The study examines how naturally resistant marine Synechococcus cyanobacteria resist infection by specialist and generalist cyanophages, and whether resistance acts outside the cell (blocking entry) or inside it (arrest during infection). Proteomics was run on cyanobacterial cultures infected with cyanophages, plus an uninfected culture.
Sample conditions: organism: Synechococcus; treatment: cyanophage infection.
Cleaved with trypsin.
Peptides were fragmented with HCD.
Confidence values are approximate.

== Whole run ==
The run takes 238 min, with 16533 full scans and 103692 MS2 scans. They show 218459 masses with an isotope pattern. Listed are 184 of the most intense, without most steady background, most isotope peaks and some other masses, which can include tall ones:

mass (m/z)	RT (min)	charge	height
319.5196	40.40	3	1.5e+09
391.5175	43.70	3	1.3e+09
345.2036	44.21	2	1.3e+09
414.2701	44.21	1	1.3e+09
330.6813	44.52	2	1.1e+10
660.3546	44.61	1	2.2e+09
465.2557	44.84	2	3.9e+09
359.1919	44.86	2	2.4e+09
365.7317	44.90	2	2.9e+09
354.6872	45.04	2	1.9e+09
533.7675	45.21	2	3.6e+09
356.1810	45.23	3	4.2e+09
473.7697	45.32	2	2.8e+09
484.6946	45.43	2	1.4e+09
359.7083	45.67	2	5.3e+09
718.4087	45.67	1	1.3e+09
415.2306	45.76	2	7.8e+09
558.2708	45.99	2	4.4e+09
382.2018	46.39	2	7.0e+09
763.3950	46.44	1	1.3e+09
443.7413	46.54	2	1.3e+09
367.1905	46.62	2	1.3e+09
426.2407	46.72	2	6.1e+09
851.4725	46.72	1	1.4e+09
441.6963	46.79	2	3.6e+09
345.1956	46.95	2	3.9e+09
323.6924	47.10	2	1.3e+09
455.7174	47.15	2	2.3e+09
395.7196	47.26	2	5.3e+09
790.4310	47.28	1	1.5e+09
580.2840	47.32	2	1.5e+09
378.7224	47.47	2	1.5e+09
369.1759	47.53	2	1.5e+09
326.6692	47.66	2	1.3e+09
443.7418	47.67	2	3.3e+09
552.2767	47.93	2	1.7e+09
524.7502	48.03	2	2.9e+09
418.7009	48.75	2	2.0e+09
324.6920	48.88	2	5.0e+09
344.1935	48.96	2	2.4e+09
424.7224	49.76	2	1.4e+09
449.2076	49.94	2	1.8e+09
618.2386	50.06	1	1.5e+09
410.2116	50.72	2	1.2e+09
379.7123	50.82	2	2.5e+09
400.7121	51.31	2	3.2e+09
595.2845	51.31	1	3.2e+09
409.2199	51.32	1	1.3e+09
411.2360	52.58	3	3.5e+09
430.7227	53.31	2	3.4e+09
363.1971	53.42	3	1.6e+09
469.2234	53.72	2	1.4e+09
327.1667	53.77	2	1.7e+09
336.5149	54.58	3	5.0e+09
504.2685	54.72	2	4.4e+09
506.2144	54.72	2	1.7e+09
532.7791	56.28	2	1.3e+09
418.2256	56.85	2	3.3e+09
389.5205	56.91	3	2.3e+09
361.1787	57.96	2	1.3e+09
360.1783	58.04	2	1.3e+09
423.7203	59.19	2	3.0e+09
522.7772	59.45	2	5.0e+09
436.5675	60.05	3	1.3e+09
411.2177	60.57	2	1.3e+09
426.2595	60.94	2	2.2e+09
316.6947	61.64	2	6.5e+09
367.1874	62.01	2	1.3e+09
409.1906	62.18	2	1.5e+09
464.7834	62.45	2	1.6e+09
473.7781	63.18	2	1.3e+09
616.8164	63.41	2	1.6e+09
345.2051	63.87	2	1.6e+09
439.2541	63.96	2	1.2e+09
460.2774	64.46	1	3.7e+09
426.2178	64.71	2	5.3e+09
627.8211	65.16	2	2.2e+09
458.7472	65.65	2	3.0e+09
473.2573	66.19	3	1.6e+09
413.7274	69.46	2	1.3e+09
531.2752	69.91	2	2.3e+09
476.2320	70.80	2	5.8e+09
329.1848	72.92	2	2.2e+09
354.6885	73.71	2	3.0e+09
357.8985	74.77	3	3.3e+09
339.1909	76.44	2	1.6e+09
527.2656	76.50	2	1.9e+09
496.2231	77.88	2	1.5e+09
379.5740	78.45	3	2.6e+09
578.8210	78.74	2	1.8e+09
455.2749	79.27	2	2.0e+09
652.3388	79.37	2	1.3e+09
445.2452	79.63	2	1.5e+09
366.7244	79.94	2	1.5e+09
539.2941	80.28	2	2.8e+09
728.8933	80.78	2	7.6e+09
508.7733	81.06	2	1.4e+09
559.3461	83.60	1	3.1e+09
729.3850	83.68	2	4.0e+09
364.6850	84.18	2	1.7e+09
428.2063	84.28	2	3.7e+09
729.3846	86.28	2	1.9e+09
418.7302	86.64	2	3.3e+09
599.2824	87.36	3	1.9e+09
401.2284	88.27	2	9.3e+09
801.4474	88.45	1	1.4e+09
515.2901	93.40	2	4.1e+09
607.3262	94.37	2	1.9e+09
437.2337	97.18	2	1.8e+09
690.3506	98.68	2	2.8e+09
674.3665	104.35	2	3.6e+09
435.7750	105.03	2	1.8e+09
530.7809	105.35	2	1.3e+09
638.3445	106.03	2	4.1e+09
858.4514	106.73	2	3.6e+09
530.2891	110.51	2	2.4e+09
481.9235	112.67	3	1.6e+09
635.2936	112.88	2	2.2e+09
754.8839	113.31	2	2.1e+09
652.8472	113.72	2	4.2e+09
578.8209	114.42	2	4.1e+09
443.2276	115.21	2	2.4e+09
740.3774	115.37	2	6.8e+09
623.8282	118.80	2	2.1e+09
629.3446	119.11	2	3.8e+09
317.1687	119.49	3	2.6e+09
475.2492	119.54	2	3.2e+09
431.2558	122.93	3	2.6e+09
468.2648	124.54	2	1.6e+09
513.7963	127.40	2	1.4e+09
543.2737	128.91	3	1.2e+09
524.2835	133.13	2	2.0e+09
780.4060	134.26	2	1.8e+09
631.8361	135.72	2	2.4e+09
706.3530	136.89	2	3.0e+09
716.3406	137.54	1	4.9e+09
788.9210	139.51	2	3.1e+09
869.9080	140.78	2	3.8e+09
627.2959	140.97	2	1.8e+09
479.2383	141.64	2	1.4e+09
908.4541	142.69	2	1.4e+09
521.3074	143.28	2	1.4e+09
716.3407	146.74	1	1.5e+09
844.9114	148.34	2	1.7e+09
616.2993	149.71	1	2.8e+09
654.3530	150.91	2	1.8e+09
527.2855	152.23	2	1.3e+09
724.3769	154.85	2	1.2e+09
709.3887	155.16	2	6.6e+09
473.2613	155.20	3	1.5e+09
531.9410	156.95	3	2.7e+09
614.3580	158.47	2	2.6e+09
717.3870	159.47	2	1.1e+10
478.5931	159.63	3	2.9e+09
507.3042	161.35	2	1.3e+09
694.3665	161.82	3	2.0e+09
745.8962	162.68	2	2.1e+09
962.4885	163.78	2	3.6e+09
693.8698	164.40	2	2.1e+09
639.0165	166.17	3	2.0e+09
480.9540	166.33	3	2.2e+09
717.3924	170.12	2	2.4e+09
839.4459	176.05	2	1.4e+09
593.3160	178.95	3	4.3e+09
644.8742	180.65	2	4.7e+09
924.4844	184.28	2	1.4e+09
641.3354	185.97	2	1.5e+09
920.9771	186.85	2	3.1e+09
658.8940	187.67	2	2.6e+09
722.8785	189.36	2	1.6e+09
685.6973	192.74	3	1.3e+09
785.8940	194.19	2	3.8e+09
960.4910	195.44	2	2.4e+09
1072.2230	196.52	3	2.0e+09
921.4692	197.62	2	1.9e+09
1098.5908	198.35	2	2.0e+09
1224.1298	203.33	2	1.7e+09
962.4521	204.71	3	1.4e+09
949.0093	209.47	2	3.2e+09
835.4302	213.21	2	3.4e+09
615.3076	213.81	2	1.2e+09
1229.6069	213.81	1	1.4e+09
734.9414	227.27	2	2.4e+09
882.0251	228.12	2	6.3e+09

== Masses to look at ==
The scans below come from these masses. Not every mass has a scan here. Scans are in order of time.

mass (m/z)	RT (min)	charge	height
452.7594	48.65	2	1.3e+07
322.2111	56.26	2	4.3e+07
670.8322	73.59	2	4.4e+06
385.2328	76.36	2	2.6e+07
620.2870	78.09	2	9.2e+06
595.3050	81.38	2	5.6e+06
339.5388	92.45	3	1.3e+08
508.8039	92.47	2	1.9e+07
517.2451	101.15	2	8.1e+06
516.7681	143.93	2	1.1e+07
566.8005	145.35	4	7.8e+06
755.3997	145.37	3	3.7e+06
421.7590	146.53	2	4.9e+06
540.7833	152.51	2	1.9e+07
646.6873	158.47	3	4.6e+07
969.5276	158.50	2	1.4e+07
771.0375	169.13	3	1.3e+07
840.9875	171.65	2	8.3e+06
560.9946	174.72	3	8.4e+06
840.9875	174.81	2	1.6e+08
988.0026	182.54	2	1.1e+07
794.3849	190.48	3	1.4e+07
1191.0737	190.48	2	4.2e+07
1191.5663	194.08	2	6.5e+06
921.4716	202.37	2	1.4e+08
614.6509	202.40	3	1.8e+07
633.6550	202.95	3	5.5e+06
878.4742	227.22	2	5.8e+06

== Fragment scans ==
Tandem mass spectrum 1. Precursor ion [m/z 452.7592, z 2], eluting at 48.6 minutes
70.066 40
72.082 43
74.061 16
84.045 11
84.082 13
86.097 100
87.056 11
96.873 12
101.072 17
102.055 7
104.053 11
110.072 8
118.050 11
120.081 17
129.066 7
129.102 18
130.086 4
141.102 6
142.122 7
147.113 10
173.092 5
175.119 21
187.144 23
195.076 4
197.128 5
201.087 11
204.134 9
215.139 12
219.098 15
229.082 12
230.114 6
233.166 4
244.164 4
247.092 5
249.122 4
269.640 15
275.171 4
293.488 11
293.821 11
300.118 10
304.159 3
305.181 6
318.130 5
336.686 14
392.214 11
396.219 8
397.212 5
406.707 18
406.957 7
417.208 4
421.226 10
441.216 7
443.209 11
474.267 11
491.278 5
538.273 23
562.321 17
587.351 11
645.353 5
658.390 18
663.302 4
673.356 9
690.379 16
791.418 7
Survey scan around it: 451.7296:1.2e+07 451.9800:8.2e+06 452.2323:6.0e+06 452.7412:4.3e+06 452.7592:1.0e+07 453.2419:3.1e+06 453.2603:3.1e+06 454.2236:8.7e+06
Putative peptide: LTQAVSTGK [99%]
Ions assigned:
86.097,imm L/I
72.082,imm V
187.144,a2
129.102,y1-H2O
562.321,y6
101.072,imm Q
690.379,y7
74.061,imm T
336.686,y7-H2O++
84.082,imm K-NH3
215.139,b2
392.214,y4
84.045,imm Q-NH3
147.113,y1
673.356,y7-NH3
204.134,y2
396.219,y8++
791.418,y8
305.181,y3
491.278,y5
197.128,b2-H2O
397.212,b4-NH3
130.086,y1-NH3

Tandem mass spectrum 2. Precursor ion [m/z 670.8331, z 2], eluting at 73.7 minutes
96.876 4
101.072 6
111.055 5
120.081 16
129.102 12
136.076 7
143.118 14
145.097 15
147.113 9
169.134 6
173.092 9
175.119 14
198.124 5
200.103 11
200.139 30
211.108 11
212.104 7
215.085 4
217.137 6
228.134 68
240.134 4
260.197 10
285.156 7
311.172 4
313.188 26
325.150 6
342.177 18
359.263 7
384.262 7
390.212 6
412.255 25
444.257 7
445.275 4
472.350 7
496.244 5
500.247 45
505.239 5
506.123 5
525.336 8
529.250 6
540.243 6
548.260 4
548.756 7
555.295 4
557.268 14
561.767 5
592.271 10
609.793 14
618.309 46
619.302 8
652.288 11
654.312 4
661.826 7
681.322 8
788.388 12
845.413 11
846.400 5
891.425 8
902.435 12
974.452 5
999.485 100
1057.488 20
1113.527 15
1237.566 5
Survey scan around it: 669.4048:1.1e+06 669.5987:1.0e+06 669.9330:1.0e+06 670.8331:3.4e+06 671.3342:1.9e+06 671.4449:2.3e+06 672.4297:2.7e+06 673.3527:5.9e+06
Putative peptide: NLNPGGPVSDTNR [99%]
Ions assigned:
999.485,y10
228.134,b2
500.247,y10++
200.139,a2
342.177,b3
1113.527,y11
175.119,y1
557.268,y11++
902.435,y9
788.388,y7
845.413,y8
211.108,b2-NH3
592.271,y5
212.104,int(NP)
661.826,prec-H2O++
548.756,y11-NH3++
390.212,y3
325.150,b3-NH3
505.239,y4
548.260,y11-H2O++
311.172,int(GGPV)

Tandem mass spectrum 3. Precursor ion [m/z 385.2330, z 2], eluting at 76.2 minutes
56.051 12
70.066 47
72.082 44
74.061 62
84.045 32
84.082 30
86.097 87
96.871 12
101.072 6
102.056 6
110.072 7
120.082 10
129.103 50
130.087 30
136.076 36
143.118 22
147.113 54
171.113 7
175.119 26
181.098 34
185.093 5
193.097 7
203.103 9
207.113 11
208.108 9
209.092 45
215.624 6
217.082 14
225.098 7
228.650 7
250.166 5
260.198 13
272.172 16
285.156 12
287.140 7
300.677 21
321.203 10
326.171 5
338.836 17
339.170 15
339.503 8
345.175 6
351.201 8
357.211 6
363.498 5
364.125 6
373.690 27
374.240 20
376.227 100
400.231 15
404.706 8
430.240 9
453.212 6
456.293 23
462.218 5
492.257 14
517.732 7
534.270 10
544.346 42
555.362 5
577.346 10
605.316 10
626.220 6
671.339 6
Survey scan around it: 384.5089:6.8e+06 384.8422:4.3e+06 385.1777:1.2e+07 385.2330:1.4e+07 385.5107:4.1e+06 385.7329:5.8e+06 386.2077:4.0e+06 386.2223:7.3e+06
Putative peptide: QPGLNLK [99%]
Ions assigned:
376.227,prec-H2O++
86.097,imm L/I
147.113,y1
129.103,y1-H2O
70.066,imm P
209.092,b2-NH3
544.346,y5
84.045,imm Q-NH3
130.087,y1-NH3
84.082,imm K-NH3
374.240,y3
492.257,b5-H2O
260.198,y2
285.156,int(GLN)
321.203,y6++
208.108,b2-H2O
357.211,y3-NH3
101.072,a1

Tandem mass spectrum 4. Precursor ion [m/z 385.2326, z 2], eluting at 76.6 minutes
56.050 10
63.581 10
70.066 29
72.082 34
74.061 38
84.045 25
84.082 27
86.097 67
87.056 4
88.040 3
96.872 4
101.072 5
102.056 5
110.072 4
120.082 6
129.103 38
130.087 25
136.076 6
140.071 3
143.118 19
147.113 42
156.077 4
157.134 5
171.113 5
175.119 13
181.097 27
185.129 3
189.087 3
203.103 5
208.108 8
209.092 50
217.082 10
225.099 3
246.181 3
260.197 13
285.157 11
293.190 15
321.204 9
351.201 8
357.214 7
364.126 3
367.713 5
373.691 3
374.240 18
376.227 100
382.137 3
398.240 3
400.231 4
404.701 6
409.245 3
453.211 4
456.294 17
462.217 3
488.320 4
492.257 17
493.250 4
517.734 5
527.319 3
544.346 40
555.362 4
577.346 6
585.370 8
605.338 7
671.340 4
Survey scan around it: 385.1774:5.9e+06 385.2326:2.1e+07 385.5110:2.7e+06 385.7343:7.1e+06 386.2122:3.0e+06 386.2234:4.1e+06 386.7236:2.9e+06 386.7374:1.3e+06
The same precursor as scan 3 and at about the same time. Recurring here: that scan's y1, y2, y3, y5 and y6++.
Putative peptide: QPGLNLK [99%]
Ions assigned:
376.227,prec-H2O++
86.097,imm L/I
209.092,b2-NH3
147.113,y1
544.346,y5
129.103,y1-H2O
70.066,imm P
84.082,imm K-NH3
130.087,y1-NH3
84.045,imm Q-NH3
143.118,int(GL-CO)
374.240,y3
492.257,b5-H2O
260.197,y2
285.157,int(GLN)
321.204,y6++
208.108,b2-H2O
605.338,b6-H2O
357.214,y3-NH3
171.113,int(GL)
101.072,a1
87.056,imm N
527.319,y5-NH3
398.240,int(GLNL)

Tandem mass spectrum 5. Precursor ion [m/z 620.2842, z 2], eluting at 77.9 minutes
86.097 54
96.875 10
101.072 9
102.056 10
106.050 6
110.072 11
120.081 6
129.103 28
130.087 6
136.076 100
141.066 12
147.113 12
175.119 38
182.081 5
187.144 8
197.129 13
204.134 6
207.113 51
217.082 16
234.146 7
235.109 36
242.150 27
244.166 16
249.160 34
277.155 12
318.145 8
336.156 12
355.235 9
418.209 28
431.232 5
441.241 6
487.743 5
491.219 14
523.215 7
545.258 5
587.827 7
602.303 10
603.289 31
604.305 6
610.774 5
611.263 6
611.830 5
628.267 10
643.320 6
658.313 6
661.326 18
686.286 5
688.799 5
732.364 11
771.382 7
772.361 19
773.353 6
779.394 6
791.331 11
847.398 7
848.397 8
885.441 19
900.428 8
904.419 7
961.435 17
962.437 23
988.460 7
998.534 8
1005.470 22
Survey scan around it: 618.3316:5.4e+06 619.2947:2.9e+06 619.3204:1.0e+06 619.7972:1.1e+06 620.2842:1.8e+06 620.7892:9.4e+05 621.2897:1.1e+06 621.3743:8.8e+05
Putative peptide: YATLYHQQES [99%]
Ions assigned:
136.076,imm Y
86.097,imm L/I
207.113,a2
235.109,b2
1005.470,b8
217.082,y2-H2O
491.219,y4
336.156,b3
110.072,imm H
791.331,y6
102.056,imm E
628.267,y5
101.072,imm Q
318.145,b3-H2O
988.460,b8-NH3
904.419,y7
106.050,y1
431.232,b4-H2O
Probably mixed in: LYNDAGISNDR (2+, m/z 619.30): y1 175.119, b2 277.155, y5 604.305, y6 661.326, y7 732.364, y8 847.398, y9 961.435

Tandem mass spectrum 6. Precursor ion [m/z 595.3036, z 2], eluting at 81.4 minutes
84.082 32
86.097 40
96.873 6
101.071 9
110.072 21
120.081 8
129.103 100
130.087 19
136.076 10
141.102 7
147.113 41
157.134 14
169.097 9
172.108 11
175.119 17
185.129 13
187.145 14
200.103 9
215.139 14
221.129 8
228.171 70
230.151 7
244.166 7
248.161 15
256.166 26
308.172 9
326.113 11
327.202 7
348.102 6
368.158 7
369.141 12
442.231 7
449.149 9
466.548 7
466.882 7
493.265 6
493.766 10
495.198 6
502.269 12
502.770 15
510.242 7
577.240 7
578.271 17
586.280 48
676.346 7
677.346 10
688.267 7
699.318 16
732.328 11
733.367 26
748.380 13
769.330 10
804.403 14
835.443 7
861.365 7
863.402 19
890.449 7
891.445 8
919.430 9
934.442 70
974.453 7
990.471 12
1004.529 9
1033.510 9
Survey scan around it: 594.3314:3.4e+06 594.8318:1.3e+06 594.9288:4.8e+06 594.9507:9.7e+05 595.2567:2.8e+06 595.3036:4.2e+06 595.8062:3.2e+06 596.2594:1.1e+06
Putative peptide: [Carbamidomethyl]-VVADAVTAAC[Carbamidomethyl]R [80%]
Ions assigned:
129.103,a1
228.171,a2
934.442,y9
256.166,b2
863.402,y8
175.119,y1
578.271,y5
748.380,y7
677.346,y6
1033.510,y10
327.202,b3
442.231,b4

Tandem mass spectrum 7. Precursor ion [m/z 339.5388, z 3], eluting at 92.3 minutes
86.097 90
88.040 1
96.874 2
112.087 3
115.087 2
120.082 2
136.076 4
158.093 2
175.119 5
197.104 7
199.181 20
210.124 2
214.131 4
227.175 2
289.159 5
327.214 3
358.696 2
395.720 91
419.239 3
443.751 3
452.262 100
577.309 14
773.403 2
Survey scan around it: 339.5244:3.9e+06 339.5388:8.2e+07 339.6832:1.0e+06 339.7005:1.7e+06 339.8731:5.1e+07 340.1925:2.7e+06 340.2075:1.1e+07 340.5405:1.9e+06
Putative peptide: LLGRPTFGR [99%]
Ions assigned:
452.262,y8++
395.720,y7++
86.097,imm L/I
199.181,a2
577.309,y5
289.159,y5++
175.119,y1
214.131,y2-H2O
327.214,int(LGR)
112.087,imm R-NH3
443.751,y8-NH3++
358.696,y6-NH3++
158.093,y1-NH3
773.403,y7-NH3
227.175,b2
120.082,imm F

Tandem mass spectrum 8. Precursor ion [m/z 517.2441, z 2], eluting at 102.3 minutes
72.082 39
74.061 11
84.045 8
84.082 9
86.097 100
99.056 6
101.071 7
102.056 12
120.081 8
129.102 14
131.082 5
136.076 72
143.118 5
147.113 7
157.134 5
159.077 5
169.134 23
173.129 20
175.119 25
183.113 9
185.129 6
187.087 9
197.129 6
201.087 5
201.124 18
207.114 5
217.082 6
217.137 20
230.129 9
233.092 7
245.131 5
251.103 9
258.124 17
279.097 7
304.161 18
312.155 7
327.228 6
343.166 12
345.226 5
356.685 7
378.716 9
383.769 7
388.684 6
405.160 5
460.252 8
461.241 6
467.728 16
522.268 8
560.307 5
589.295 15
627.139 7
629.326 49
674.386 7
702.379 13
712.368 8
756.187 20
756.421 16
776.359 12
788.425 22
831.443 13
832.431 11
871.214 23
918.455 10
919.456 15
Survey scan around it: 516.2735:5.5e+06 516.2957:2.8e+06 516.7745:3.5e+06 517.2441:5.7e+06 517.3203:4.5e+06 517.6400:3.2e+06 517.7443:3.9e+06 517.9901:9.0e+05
Putative peptide: AWM[Oxidation]PIDER [45%]
Ions assigned:
86.097,imm L/I
629.326,y5
175.119,y1
304.161,y2
258.124,b2
102.056,imm E
776.359,y6
230.129,a2
712.368,y6-CH4SO
84.045,imm E-H2O
356.685,y6-CH4SO++
388.684,y6++
405.160,b3
Probably mixed in: LSELEDVAR (2+, m/z 516.27): b2 201.124, y3 345.226, y4 460.252, y5 589.295, y6 702.379, y8 918.455

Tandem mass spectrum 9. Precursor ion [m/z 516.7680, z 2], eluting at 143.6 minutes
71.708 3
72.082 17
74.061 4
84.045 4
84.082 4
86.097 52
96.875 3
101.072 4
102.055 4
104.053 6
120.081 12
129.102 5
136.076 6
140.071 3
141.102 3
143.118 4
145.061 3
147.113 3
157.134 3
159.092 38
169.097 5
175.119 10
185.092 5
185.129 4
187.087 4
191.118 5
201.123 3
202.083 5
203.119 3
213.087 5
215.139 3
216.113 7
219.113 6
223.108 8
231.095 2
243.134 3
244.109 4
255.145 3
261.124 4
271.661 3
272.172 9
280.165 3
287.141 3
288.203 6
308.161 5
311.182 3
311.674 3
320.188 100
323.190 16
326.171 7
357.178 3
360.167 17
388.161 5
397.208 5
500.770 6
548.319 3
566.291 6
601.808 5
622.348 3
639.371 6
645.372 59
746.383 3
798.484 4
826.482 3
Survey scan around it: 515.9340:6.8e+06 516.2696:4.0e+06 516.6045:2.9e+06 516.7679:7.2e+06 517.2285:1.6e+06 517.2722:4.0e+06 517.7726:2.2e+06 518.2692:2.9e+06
Putative peptide: SGGWPYIPR [99%]
Ions assigned:
645.372,y5
86.097,imm L/I
159.092,imm W
360.167,a4
323.190,y5++
175.119,y1
272.172,y2
136.076,imm Y
388.161,b4
202.083,b3
145.061,b2
548.319,y4
255.145,y2-NH3

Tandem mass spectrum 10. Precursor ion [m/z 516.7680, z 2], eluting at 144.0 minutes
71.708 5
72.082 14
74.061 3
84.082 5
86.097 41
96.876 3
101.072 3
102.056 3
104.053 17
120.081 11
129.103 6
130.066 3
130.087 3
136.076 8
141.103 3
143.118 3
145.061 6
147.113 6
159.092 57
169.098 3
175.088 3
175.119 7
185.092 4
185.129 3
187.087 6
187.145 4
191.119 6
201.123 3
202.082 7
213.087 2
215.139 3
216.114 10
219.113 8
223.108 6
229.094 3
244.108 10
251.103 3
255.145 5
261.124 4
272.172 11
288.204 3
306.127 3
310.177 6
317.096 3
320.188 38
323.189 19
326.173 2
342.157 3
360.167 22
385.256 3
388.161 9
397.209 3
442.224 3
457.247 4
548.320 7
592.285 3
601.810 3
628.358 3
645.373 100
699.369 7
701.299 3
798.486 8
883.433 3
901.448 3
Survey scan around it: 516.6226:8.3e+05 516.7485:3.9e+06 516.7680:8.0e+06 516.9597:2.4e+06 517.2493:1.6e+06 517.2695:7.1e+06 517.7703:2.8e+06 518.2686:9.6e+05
The same precursor as scan 9 and at about the same time. Recurring here: scan 9's b2, b3, b4, y1, y2, y4, y5 and y5++.
Putative peptide: SGGWPYIPR [99%]
Ions assigned:
645.373,y5
159.092,imm W
86.097,imm L/I
360.167,a4
323.189,y5++
272.172,y2
216.114,int(GW-CO)
244.108,int(GW)
388.161,b4
136.076,imm Y
548.320,y4
175.119,y1
202.082,b3
145.061,b2
255.145,y2-NH3
261.124,int(PY)
385.256,y3

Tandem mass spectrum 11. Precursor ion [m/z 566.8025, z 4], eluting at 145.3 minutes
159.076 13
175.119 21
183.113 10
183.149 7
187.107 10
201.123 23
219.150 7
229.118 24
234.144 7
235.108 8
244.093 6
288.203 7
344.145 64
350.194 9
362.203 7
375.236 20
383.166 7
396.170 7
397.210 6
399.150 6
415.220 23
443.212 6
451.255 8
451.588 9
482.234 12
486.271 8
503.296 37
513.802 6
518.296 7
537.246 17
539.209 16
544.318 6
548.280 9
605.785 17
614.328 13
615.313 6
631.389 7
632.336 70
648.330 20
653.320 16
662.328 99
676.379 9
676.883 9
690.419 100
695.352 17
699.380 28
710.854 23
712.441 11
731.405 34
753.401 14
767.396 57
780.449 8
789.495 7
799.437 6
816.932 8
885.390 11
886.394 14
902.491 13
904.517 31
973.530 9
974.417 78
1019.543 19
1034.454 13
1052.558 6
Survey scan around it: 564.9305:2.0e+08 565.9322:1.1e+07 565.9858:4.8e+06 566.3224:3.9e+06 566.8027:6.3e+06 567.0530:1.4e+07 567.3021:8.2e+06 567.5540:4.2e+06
Putative peptide: ASSHVLC[Carbamidomethyl]DRPSLPLVEQSLR [99%]
Ions assigned:
662.328,b12++
632.336,y5
767.396,b14++
503.296,y4
731.405,y6
710.854,b13++
175.119,y1
375.236,y3
605.785,b11++
653.320,b12-H2O++
614.328,y5-H2O
159.076,b2
482.234,b5
486.271,y4-NH3
816.932,b15++
383.166,b4
288.203,y2
615.313,y5-NH3
Probably mixed in: LDDVPLAYVK (2+, m/z 566.82): b2 229.118, b3 344.145, b4 443.212, y6 690.419, y8 904.517, y9 1019.543

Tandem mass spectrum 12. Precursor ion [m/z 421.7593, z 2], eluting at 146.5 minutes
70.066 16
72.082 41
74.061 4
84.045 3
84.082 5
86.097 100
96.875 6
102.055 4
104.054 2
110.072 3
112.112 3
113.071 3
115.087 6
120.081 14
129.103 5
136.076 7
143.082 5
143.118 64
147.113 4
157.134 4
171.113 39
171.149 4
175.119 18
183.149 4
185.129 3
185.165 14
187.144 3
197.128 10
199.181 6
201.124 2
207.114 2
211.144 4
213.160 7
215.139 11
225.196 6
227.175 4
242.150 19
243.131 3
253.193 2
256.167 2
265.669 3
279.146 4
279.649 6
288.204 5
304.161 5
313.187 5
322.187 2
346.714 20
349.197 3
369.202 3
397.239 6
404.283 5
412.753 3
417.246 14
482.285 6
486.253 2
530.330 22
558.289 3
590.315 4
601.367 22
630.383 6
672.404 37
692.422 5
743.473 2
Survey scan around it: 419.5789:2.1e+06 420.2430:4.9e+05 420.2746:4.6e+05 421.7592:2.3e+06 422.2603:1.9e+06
Putative peptide: GLAALLER [99%]
Ions assigned:
86.097,imm L/I
143.118,a2
171.113,b2
672.404,y6
601.367,y5
530.330,y4
242.150,b3
175.119,y1
417.246,y3
199.181,int(LL-CO)
115.087,int(AA-CO)
143.082,int(AA)
304.161,y2
313.187,b4
102.055,imm E
227.175,int(LL)
157.134,int(LA-CO)
84.045,imm E-H2O
412.753,prec-H2O++
265.669,y4++
185.129,int(LA)
256.167,int(LAA)

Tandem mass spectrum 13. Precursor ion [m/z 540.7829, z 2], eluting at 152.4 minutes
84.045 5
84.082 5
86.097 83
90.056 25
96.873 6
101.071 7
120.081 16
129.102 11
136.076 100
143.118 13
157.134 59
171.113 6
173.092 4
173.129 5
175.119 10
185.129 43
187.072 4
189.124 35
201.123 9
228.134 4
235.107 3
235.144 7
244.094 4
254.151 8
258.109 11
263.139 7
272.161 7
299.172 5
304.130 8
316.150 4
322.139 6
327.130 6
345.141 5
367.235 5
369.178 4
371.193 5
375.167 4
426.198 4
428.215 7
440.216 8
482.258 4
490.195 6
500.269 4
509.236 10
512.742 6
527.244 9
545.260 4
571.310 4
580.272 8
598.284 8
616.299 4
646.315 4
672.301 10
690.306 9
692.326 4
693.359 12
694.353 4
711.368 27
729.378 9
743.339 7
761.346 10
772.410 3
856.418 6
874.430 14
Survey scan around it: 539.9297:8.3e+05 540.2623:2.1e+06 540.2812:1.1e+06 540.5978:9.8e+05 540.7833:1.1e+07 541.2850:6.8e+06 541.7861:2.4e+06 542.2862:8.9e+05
Putative peptide: ALSIDAGTYVA [99%]
Ions assigned:
136.076,imm Y
86.097,imm L/I
157.134,a2
185.129,b2
189.124,y2
711.368,b8-H2O
90.056,y1
874.430,b9-H2O
729.378,b8
201.123,int(LS)
254.151,b3-H2O
304.130,int(GTY-H2O)
272.161,b3
263.139,int(YV)
235.144,int(YV-CO)
322.139,int(GTY)
171.113,y2-H2O
173.129,int(LS-CO)
367.235,b4-H2O
345.141,int(DAGT)
316.150,int(SID)
500.269,b5
571.310,b6
482.258,b5-H2O
244.094,int(DAG)
187.072,int(DA)

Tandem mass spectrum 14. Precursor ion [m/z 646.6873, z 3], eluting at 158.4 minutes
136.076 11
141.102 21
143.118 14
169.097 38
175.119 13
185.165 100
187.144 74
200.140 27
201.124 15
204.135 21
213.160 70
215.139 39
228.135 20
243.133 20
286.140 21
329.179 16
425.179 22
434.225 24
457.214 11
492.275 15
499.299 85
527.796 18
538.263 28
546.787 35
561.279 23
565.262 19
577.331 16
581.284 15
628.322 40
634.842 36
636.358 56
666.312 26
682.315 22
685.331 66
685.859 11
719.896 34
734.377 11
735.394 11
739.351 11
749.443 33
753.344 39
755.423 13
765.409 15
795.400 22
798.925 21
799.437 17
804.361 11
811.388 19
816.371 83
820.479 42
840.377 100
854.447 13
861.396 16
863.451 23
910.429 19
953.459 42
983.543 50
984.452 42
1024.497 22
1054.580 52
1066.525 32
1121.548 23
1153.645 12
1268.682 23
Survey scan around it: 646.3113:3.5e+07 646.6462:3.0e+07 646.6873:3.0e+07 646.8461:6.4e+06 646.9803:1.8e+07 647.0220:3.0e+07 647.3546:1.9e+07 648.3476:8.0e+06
Putative peptide: VLESAGIDVAYAIHPVAGR [99%]
Ions assigned:
185.165,a2
499.299,y5
213.160,b2
636.358,y6
1054.580,y10
983.543,y9
820.479,y8
634.842,y12++
719.896,y14++
749.443,y7
1268.682,y12
863.451,y17++
286.140,int(GID)
798.925,y16++
228.135,int(VAG)
527.796,y10++
577.331,y11++
492.275,y9++
854.447,y17-H2O++
175.119,y1
1153.645,y11
136.076,imm Y
Probably mixed in: ATHDIFMPALSSTMTEGK (3+, m/z 646.31): y2 204.135, b4 425.179, y4 434.225, b5 538.263, y5 565.262, y6 666.312, b6 685.331, y7 753.344, b7 816.371, y8 840.377, y9 953.459, y10 1024.497, y11 1121.548

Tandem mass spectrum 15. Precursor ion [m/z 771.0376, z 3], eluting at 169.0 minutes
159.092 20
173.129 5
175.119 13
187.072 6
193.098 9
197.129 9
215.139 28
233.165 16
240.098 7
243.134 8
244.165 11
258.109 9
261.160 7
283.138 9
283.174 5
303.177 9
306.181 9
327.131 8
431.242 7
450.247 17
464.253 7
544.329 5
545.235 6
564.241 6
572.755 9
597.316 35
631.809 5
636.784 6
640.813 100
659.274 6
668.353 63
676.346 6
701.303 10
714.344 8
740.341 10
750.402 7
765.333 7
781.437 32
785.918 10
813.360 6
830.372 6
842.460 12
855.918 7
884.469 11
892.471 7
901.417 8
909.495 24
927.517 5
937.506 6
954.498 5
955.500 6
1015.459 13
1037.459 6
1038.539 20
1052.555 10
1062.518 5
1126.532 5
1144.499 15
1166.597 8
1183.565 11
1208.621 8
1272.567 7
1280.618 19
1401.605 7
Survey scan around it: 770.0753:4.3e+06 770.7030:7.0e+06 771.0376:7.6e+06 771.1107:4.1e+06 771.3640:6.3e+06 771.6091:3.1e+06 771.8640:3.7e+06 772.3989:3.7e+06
Putative peptide: WSGLRDDANEQEQLAFFQR picked at isotope +1 [99%]
Ions assigned:
668.353,y5
597.316,y4
781.437,y6
909.495,y7
159.092,imm W
1038.539,y8
450.247,y3
1144.499,b10
175.119,y1
1015.459,b9
701.303,b12++
572.755,b10++
258.109,int(EQ)
303.177,y2
901.417,b8
1166.597,y9
892.471,y7-NH3
240.098,int(EQ-H2O)
765.333,b13++
1401.605,b12
1272.567,b11
636.784,b11++
187.072,int(DA)
564.241,b10-NH3++
813.360,b7-NH3
1062.518,y18++

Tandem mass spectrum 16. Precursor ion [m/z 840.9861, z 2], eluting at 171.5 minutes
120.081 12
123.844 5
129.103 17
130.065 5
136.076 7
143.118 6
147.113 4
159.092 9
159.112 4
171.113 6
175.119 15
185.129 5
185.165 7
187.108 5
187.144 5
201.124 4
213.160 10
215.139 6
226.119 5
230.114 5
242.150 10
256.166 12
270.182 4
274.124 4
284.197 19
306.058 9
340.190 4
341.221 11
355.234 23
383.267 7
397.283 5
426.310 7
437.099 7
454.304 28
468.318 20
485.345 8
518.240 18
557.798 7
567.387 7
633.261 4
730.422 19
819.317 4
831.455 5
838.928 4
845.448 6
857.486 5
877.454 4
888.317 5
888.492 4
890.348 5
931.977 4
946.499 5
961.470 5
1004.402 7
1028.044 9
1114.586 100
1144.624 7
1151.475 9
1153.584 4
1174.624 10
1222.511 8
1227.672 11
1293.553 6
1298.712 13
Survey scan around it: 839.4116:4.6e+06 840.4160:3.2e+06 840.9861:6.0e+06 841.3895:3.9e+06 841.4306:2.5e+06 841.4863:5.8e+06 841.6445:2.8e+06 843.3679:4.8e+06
Putative peptide: IVAVALPATDGLQLGSR [99%]
Ions assigned:
1114.586,y11
454.304,b5
355.234,int(LQL)
284.197,b3
730.422,y7
175.119,y1
1298.712,y13
1227.672,y12
341.221,int(VAVA)
213.160,b2
242.150,int(LQ)
557.798,y11++
383.267,b4
567.387,b6
426.310,a5
185.165,a2
171.113,int(VA)
845.448,y8
143.118,int(VA-CO)
946.499,y9
185.129,int(AL)
270.182,int(VAV)

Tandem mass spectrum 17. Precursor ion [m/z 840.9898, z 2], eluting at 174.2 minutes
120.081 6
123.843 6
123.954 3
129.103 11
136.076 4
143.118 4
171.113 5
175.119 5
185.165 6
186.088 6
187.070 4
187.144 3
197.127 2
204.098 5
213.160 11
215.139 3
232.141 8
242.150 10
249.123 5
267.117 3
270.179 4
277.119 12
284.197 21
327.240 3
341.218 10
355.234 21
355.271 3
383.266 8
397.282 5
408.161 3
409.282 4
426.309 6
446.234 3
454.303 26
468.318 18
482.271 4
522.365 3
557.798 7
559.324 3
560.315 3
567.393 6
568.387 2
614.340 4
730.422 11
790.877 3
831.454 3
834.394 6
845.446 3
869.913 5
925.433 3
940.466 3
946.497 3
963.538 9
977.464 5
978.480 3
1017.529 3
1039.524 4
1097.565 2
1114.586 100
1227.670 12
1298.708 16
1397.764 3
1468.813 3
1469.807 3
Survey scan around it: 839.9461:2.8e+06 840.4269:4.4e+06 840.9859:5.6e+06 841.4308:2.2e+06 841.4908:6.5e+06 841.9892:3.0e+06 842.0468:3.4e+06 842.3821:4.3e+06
The same precursor as scan 16, but 3 min later. Recurring here: scan 16's y1, y7, y8, y9, y11, y11++, y12 and y13.
Putative peptide: IVAVALPATDGLQLGSR [99%]
Ions assigned:
1114.586,y11
454.303,b5
355.234,int(LQL)
284.197,b3
1298.708,y13
1227.670,y12
730.422,y7
213.160,b2
242.150,int(LQ)
341.218,int(VAVA)
383.266,b4
557.798,y11++
185.165,a2
567.393,b6
426.309,a5
175.119,y1
171.113,int(VA)
143.118,int(VA-CO)
270.179,int(VAV)
614.340,y12++
355.271,a4
1469.807,y15 iso1
1017.529,y10
845.446,y8
946.497,y9
560.315,y5
1468.813,y15
1397.764,y14
1097.565,y11-NH3

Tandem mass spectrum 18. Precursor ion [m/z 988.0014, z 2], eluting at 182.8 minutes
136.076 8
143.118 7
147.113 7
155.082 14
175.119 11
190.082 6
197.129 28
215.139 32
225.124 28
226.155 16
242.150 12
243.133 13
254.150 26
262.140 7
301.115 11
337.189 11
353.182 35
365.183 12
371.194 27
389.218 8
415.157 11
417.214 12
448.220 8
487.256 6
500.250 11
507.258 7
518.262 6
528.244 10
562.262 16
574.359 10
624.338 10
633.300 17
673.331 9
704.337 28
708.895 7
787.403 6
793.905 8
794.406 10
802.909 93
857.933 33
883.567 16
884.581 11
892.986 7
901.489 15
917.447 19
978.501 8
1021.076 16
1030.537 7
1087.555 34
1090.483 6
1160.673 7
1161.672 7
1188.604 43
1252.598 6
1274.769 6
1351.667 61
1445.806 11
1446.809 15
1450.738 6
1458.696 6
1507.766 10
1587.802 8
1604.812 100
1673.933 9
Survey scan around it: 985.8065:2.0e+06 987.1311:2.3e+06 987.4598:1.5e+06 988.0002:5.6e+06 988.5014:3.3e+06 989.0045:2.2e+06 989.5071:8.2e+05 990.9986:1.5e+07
Putative peptide: EIQPGVYTGLNVAANWDK [99%]
Ions assigned:
1604.812,y15
802.909,y15++
1351.667,y12
1188.604,y11
353.182,b3-H2O
1087.555,y10
857.933,y16-H2O++
215.139,a2
704.337,y6
225.124,b2-H2O
371.194,b3
254.150,int(PGV)
917.447,y8
633.300,y5
562.262,y4
155.082,int(PG)
243.133,b2
242.150,int(IQ)
417.214,int(PGVY)
624.338,b6
794.406,y15-H2O++ iso1
1507.766,y14
448.220,y3
136.076,imm Y
793.905,y15-H2O++
262.140,y2
147.113,y1
507.258,b5-H2O
1030.537,y9
1450.738,y13
518.262,int(PGVYT)
787.403,b7

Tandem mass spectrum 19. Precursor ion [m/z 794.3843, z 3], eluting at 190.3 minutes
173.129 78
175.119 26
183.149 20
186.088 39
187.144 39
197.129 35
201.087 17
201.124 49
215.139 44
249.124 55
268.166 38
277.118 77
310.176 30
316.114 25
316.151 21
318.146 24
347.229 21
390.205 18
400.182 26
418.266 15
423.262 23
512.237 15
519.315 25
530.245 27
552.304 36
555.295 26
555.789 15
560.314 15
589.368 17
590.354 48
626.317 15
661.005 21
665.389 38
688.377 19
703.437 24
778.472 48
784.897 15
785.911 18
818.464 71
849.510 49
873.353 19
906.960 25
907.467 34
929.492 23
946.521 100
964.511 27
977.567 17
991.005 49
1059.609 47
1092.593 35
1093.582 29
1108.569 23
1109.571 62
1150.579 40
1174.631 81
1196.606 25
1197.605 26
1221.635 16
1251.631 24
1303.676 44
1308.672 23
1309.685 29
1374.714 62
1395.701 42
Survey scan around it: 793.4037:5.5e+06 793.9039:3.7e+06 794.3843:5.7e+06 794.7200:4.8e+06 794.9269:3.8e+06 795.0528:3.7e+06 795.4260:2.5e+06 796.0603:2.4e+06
Putative peptide: SIDAANDEGISSEDQALLELYK [99%]
Ions assigned:
173.129,a2
201.124,b2
849.510,y7
778.472,y6
1395.701,y12
665.389,y5
552.304,y4
1092.593,y9
310.176,y2
1309.685,y11 iso1
1308.672,y11
423.262,y3
316.151,b3
873.353,b9
977.567,y8
1221.635,y10
Probably mixed in: LTAEDLQDIATASLK (2+, m/z 794.93): b2 215.139, y3 347.229, y4 418.266, y5 519.315, b5 530.245, y6 590.354, y7 703.437, y8 818.464, y9 946.521, y10 1059.609, y11 1174.631, y12 1303.676, y13 1374.714

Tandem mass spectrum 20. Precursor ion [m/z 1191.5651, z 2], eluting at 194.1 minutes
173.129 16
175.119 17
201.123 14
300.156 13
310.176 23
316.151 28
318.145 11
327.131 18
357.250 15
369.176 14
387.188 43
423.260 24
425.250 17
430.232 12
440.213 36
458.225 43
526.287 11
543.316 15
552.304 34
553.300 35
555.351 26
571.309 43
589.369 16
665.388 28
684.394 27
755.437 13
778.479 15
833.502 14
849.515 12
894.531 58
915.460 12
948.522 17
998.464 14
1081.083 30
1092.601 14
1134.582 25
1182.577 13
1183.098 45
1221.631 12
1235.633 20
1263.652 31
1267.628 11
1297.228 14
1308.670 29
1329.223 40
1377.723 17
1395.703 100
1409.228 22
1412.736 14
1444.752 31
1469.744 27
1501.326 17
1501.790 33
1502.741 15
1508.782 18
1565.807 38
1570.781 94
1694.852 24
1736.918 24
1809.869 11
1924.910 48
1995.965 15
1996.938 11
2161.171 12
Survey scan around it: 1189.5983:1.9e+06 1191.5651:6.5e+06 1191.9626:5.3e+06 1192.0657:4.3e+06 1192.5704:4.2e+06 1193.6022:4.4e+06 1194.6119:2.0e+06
Compared with scan 19, the neutral mass is about 0.98 Da heavier. Shared peaks include that scan's y4, y5, y6, y7, y9, y10, y11 and y12.
Putative peptide: SIDAAN[Deamidated]DEGISSEDQALLELYK [99%]
Ions assigned:
1395.703,y12
1924.910,y17
458.225,b5
387.188,b4
1565.807,y14
440.213,b5-H2O
552.304,y4
1308.670,y11
665.388,y5
316.151,b3
1694.852,y15
423.260,y3
310.176,y2
1508.782,y13
173.129,a2
778.479,y6
998.464,y18++
201.123,b2
1092.601,y9
369.176,b4-H2O
300.156,int(IDA)
1221.631,y10
430.232,a5
849.515,y7
1809.869,y16

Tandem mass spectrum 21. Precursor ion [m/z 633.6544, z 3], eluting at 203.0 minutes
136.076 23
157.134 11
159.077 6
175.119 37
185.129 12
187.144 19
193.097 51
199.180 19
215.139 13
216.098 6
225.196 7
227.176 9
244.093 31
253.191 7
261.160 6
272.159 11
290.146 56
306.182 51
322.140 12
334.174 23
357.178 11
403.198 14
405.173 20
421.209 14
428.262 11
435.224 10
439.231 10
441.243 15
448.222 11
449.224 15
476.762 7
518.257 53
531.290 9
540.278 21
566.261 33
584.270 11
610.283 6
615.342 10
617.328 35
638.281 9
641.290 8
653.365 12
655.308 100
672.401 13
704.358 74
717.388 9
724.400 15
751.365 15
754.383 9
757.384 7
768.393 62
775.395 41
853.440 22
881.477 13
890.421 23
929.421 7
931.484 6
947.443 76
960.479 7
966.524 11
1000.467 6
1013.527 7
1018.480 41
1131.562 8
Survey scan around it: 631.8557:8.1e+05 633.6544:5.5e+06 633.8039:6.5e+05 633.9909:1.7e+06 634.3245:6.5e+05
Putative peptide: [Carbamidomethyl]-YISYALLAGDASVLDDR [55%]
Ions assigned:
655.308,b5
947.443,y9
704.358,y6
768.393,b6
290.146,y2
518.257,y4
193.097,a1
306.182,a2
775.395,y7
1018.480,y10
175.119,y1
617.328,y5
566.261,b4-H2O
244.093,int(AGD)
334.174,b2
890.421,y8
136.076,imm Y
405.173,y3
199.180,int(LL-CO)
421.209,b3
403.198,b3-H2O
881.477,b7
185.129,int(AL)
322.140,int(SYA)
357.178,int(LAGD)
584.270,b4
157.134,int(AL-CO)
435.224,int(ISYA)
227.176,int(LL)
1131.562,y11
757.384,y7-H2O
1000.467,y10-H2O
159.077,int(AS)

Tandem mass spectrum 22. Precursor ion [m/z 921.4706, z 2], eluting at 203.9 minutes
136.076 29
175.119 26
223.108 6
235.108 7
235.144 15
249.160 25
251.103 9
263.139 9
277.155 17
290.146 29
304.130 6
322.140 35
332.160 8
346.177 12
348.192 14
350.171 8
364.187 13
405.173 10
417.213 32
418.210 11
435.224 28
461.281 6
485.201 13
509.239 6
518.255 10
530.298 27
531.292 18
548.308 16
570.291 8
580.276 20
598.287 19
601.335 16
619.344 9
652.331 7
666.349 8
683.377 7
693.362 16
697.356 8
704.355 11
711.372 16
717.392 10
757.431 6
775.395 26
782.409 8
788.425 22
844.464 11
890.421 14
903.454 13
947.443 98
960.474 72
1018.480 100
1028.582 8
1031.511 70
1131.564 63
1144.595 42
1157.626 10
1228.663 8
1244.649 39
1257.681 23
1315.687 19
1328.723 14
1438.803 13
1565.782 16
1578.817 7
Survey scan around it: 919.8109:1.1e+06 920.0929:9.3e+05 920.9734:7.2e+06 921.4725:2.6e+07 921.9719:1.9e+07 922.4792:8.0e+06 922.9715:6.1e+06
Putative peptide: YISYALLAGDASVLDDR [99%]
Ions assigned:
1018.480,y10
947.443,y9
1131.564,y11
1244.649,y12
322.140,int(SYA)
136.076,imm Y
290.146,y2
435.224,int(ISYA)
175.119,y1
775.395,y7
249.160,a2
580.276,b5-H2O
598.287,b5
1315.687,y13
277.155,b2
693.362,b6-H2O
711.372,b6
1565.782,y15
890.421,y8
348.192,int(YAL)
364.187,b3
346.177,b3-H2O
704.355,y6
405.173,y3
518.255,y4
251.103,int(SY)
570.291,a5
683.377,a6
235.108,int(YA)
223.108,int(SY-CO)
304.130,int(SYA-H2O)
509.239,b4-H2O

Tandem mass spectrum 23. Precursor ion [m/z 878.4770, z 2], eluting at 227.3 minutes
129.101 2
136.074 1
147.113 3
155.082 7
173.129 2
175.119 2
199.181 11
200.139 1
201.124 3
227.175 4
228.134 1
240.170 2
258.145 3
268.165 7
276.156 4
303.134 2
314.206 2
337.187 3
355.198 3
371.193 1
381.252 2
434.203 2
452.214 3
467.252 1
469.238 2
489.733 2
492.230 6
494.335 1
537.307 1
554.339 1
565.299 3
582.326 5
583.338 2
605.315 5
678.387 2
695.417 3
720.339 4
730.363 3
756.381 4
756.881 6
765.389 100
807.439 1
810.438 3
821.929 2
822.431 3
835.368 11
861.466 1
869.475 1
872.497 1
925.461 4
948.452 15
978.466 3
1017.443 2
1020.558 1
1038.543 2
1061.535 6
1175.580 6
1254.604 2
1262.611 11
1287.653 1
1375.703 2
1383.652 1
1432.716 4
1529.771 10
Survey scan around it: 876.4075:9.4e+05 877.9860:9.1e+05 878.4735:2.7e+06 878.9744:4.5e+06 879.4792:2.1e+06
Putative peptide: LLPGLSNLIDDISEEK [99%]
Ions assigned:
765.389,y14++
948.452,y8
1262.611,y11
835.368,y7
199.181,a2
1529.771,y14
155.082,int(PG)
268.165,int(LPG)
492.230,y4
1175.580,y10
756.881,y14-NH3++
1061.535,y9
605.315,y5
582.326,int(PGLSNL)
276.156,y2
720.339,y6
227.175,b2
756.381,y14-H2O++
1432.716,y13
355.198,int(PGLS)
201.124,int(LS)
822.431,y15++ iso1
147.113,y1
258.145,y2-H2O
469.238,int(PGLSN)
129.101,y1-H2O
821.929,y15++
1375.703,y12
381.252,b4
173.129,int(LS-CO)
678.387,b7-NH3
494.335,b5
200.139,int(NL-CO)
228.134,int(NL)
869.475,prec-H2O++

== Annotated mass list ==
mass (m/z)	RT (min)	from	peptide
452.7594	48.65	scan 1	LTQAVSTGK
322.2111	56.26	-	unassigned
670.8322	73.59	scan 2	NLNPGGPVSDTNR
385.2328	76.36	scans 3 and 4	QPGLNLK
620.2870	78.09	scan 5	YATLYHQQES
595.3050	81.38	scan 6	[Carbamidomethyl]-VVADAVTAAC[Carbamidomethyl]R (uncertain)
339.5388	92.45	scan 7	LLGRPTFGR
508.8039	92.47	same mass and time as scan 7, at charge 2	LLGRPTFGR
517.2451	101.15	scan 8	AWM[Oxidation]PIDER (only a guess)
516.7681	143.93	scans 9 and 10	SGGWPYIPR
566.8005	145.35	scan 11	ASSHVLC[Carbamidomethyl]DRPSLPLVEQSLR
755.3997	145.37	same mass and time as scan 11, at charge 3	ASSHVLC[Carbamidomethyl]DRPSLPLVEQSLR
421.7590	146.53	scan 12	GLAALLER
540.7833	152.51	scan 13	ALSIDAGTYVA
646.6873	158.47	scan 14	VLESAGIDVAYAIHPVAGR
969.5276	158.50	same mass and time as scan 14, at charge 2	VLESAGIDVAYAIHPVAGR
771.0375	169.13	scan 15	WSGLRDDANEQEQLAFFQR picked at isotope +1
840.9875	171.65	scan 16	IVAVALPATDGLQLGSR
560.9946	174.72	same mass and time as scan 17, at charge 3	IVAVALPATDGLQLGSR
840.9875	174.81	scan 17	IVAVALPATDGLQLGSR
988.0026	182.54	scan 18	EIQPGVYTGLNVAANWDK
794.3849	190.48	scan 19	SIDAANDEGISSEDQALLELYK
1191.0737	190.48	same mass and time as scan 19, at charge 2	SIDAANDEGISSEDQALLELYK
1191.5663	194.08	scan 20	SIDAAN[Deamidated]DEGISSEDQALLELYK
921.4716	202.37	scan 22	YISYALLAGDASVLDDR
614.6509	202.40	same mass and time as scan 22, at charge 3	YISYALLAGDASVLDDR
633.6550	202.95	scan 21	[Carbamidomethyl]-YISYALLAGDASVLDDR (uncertain)
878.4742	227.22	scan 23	LLPGLSNLIDDISEEK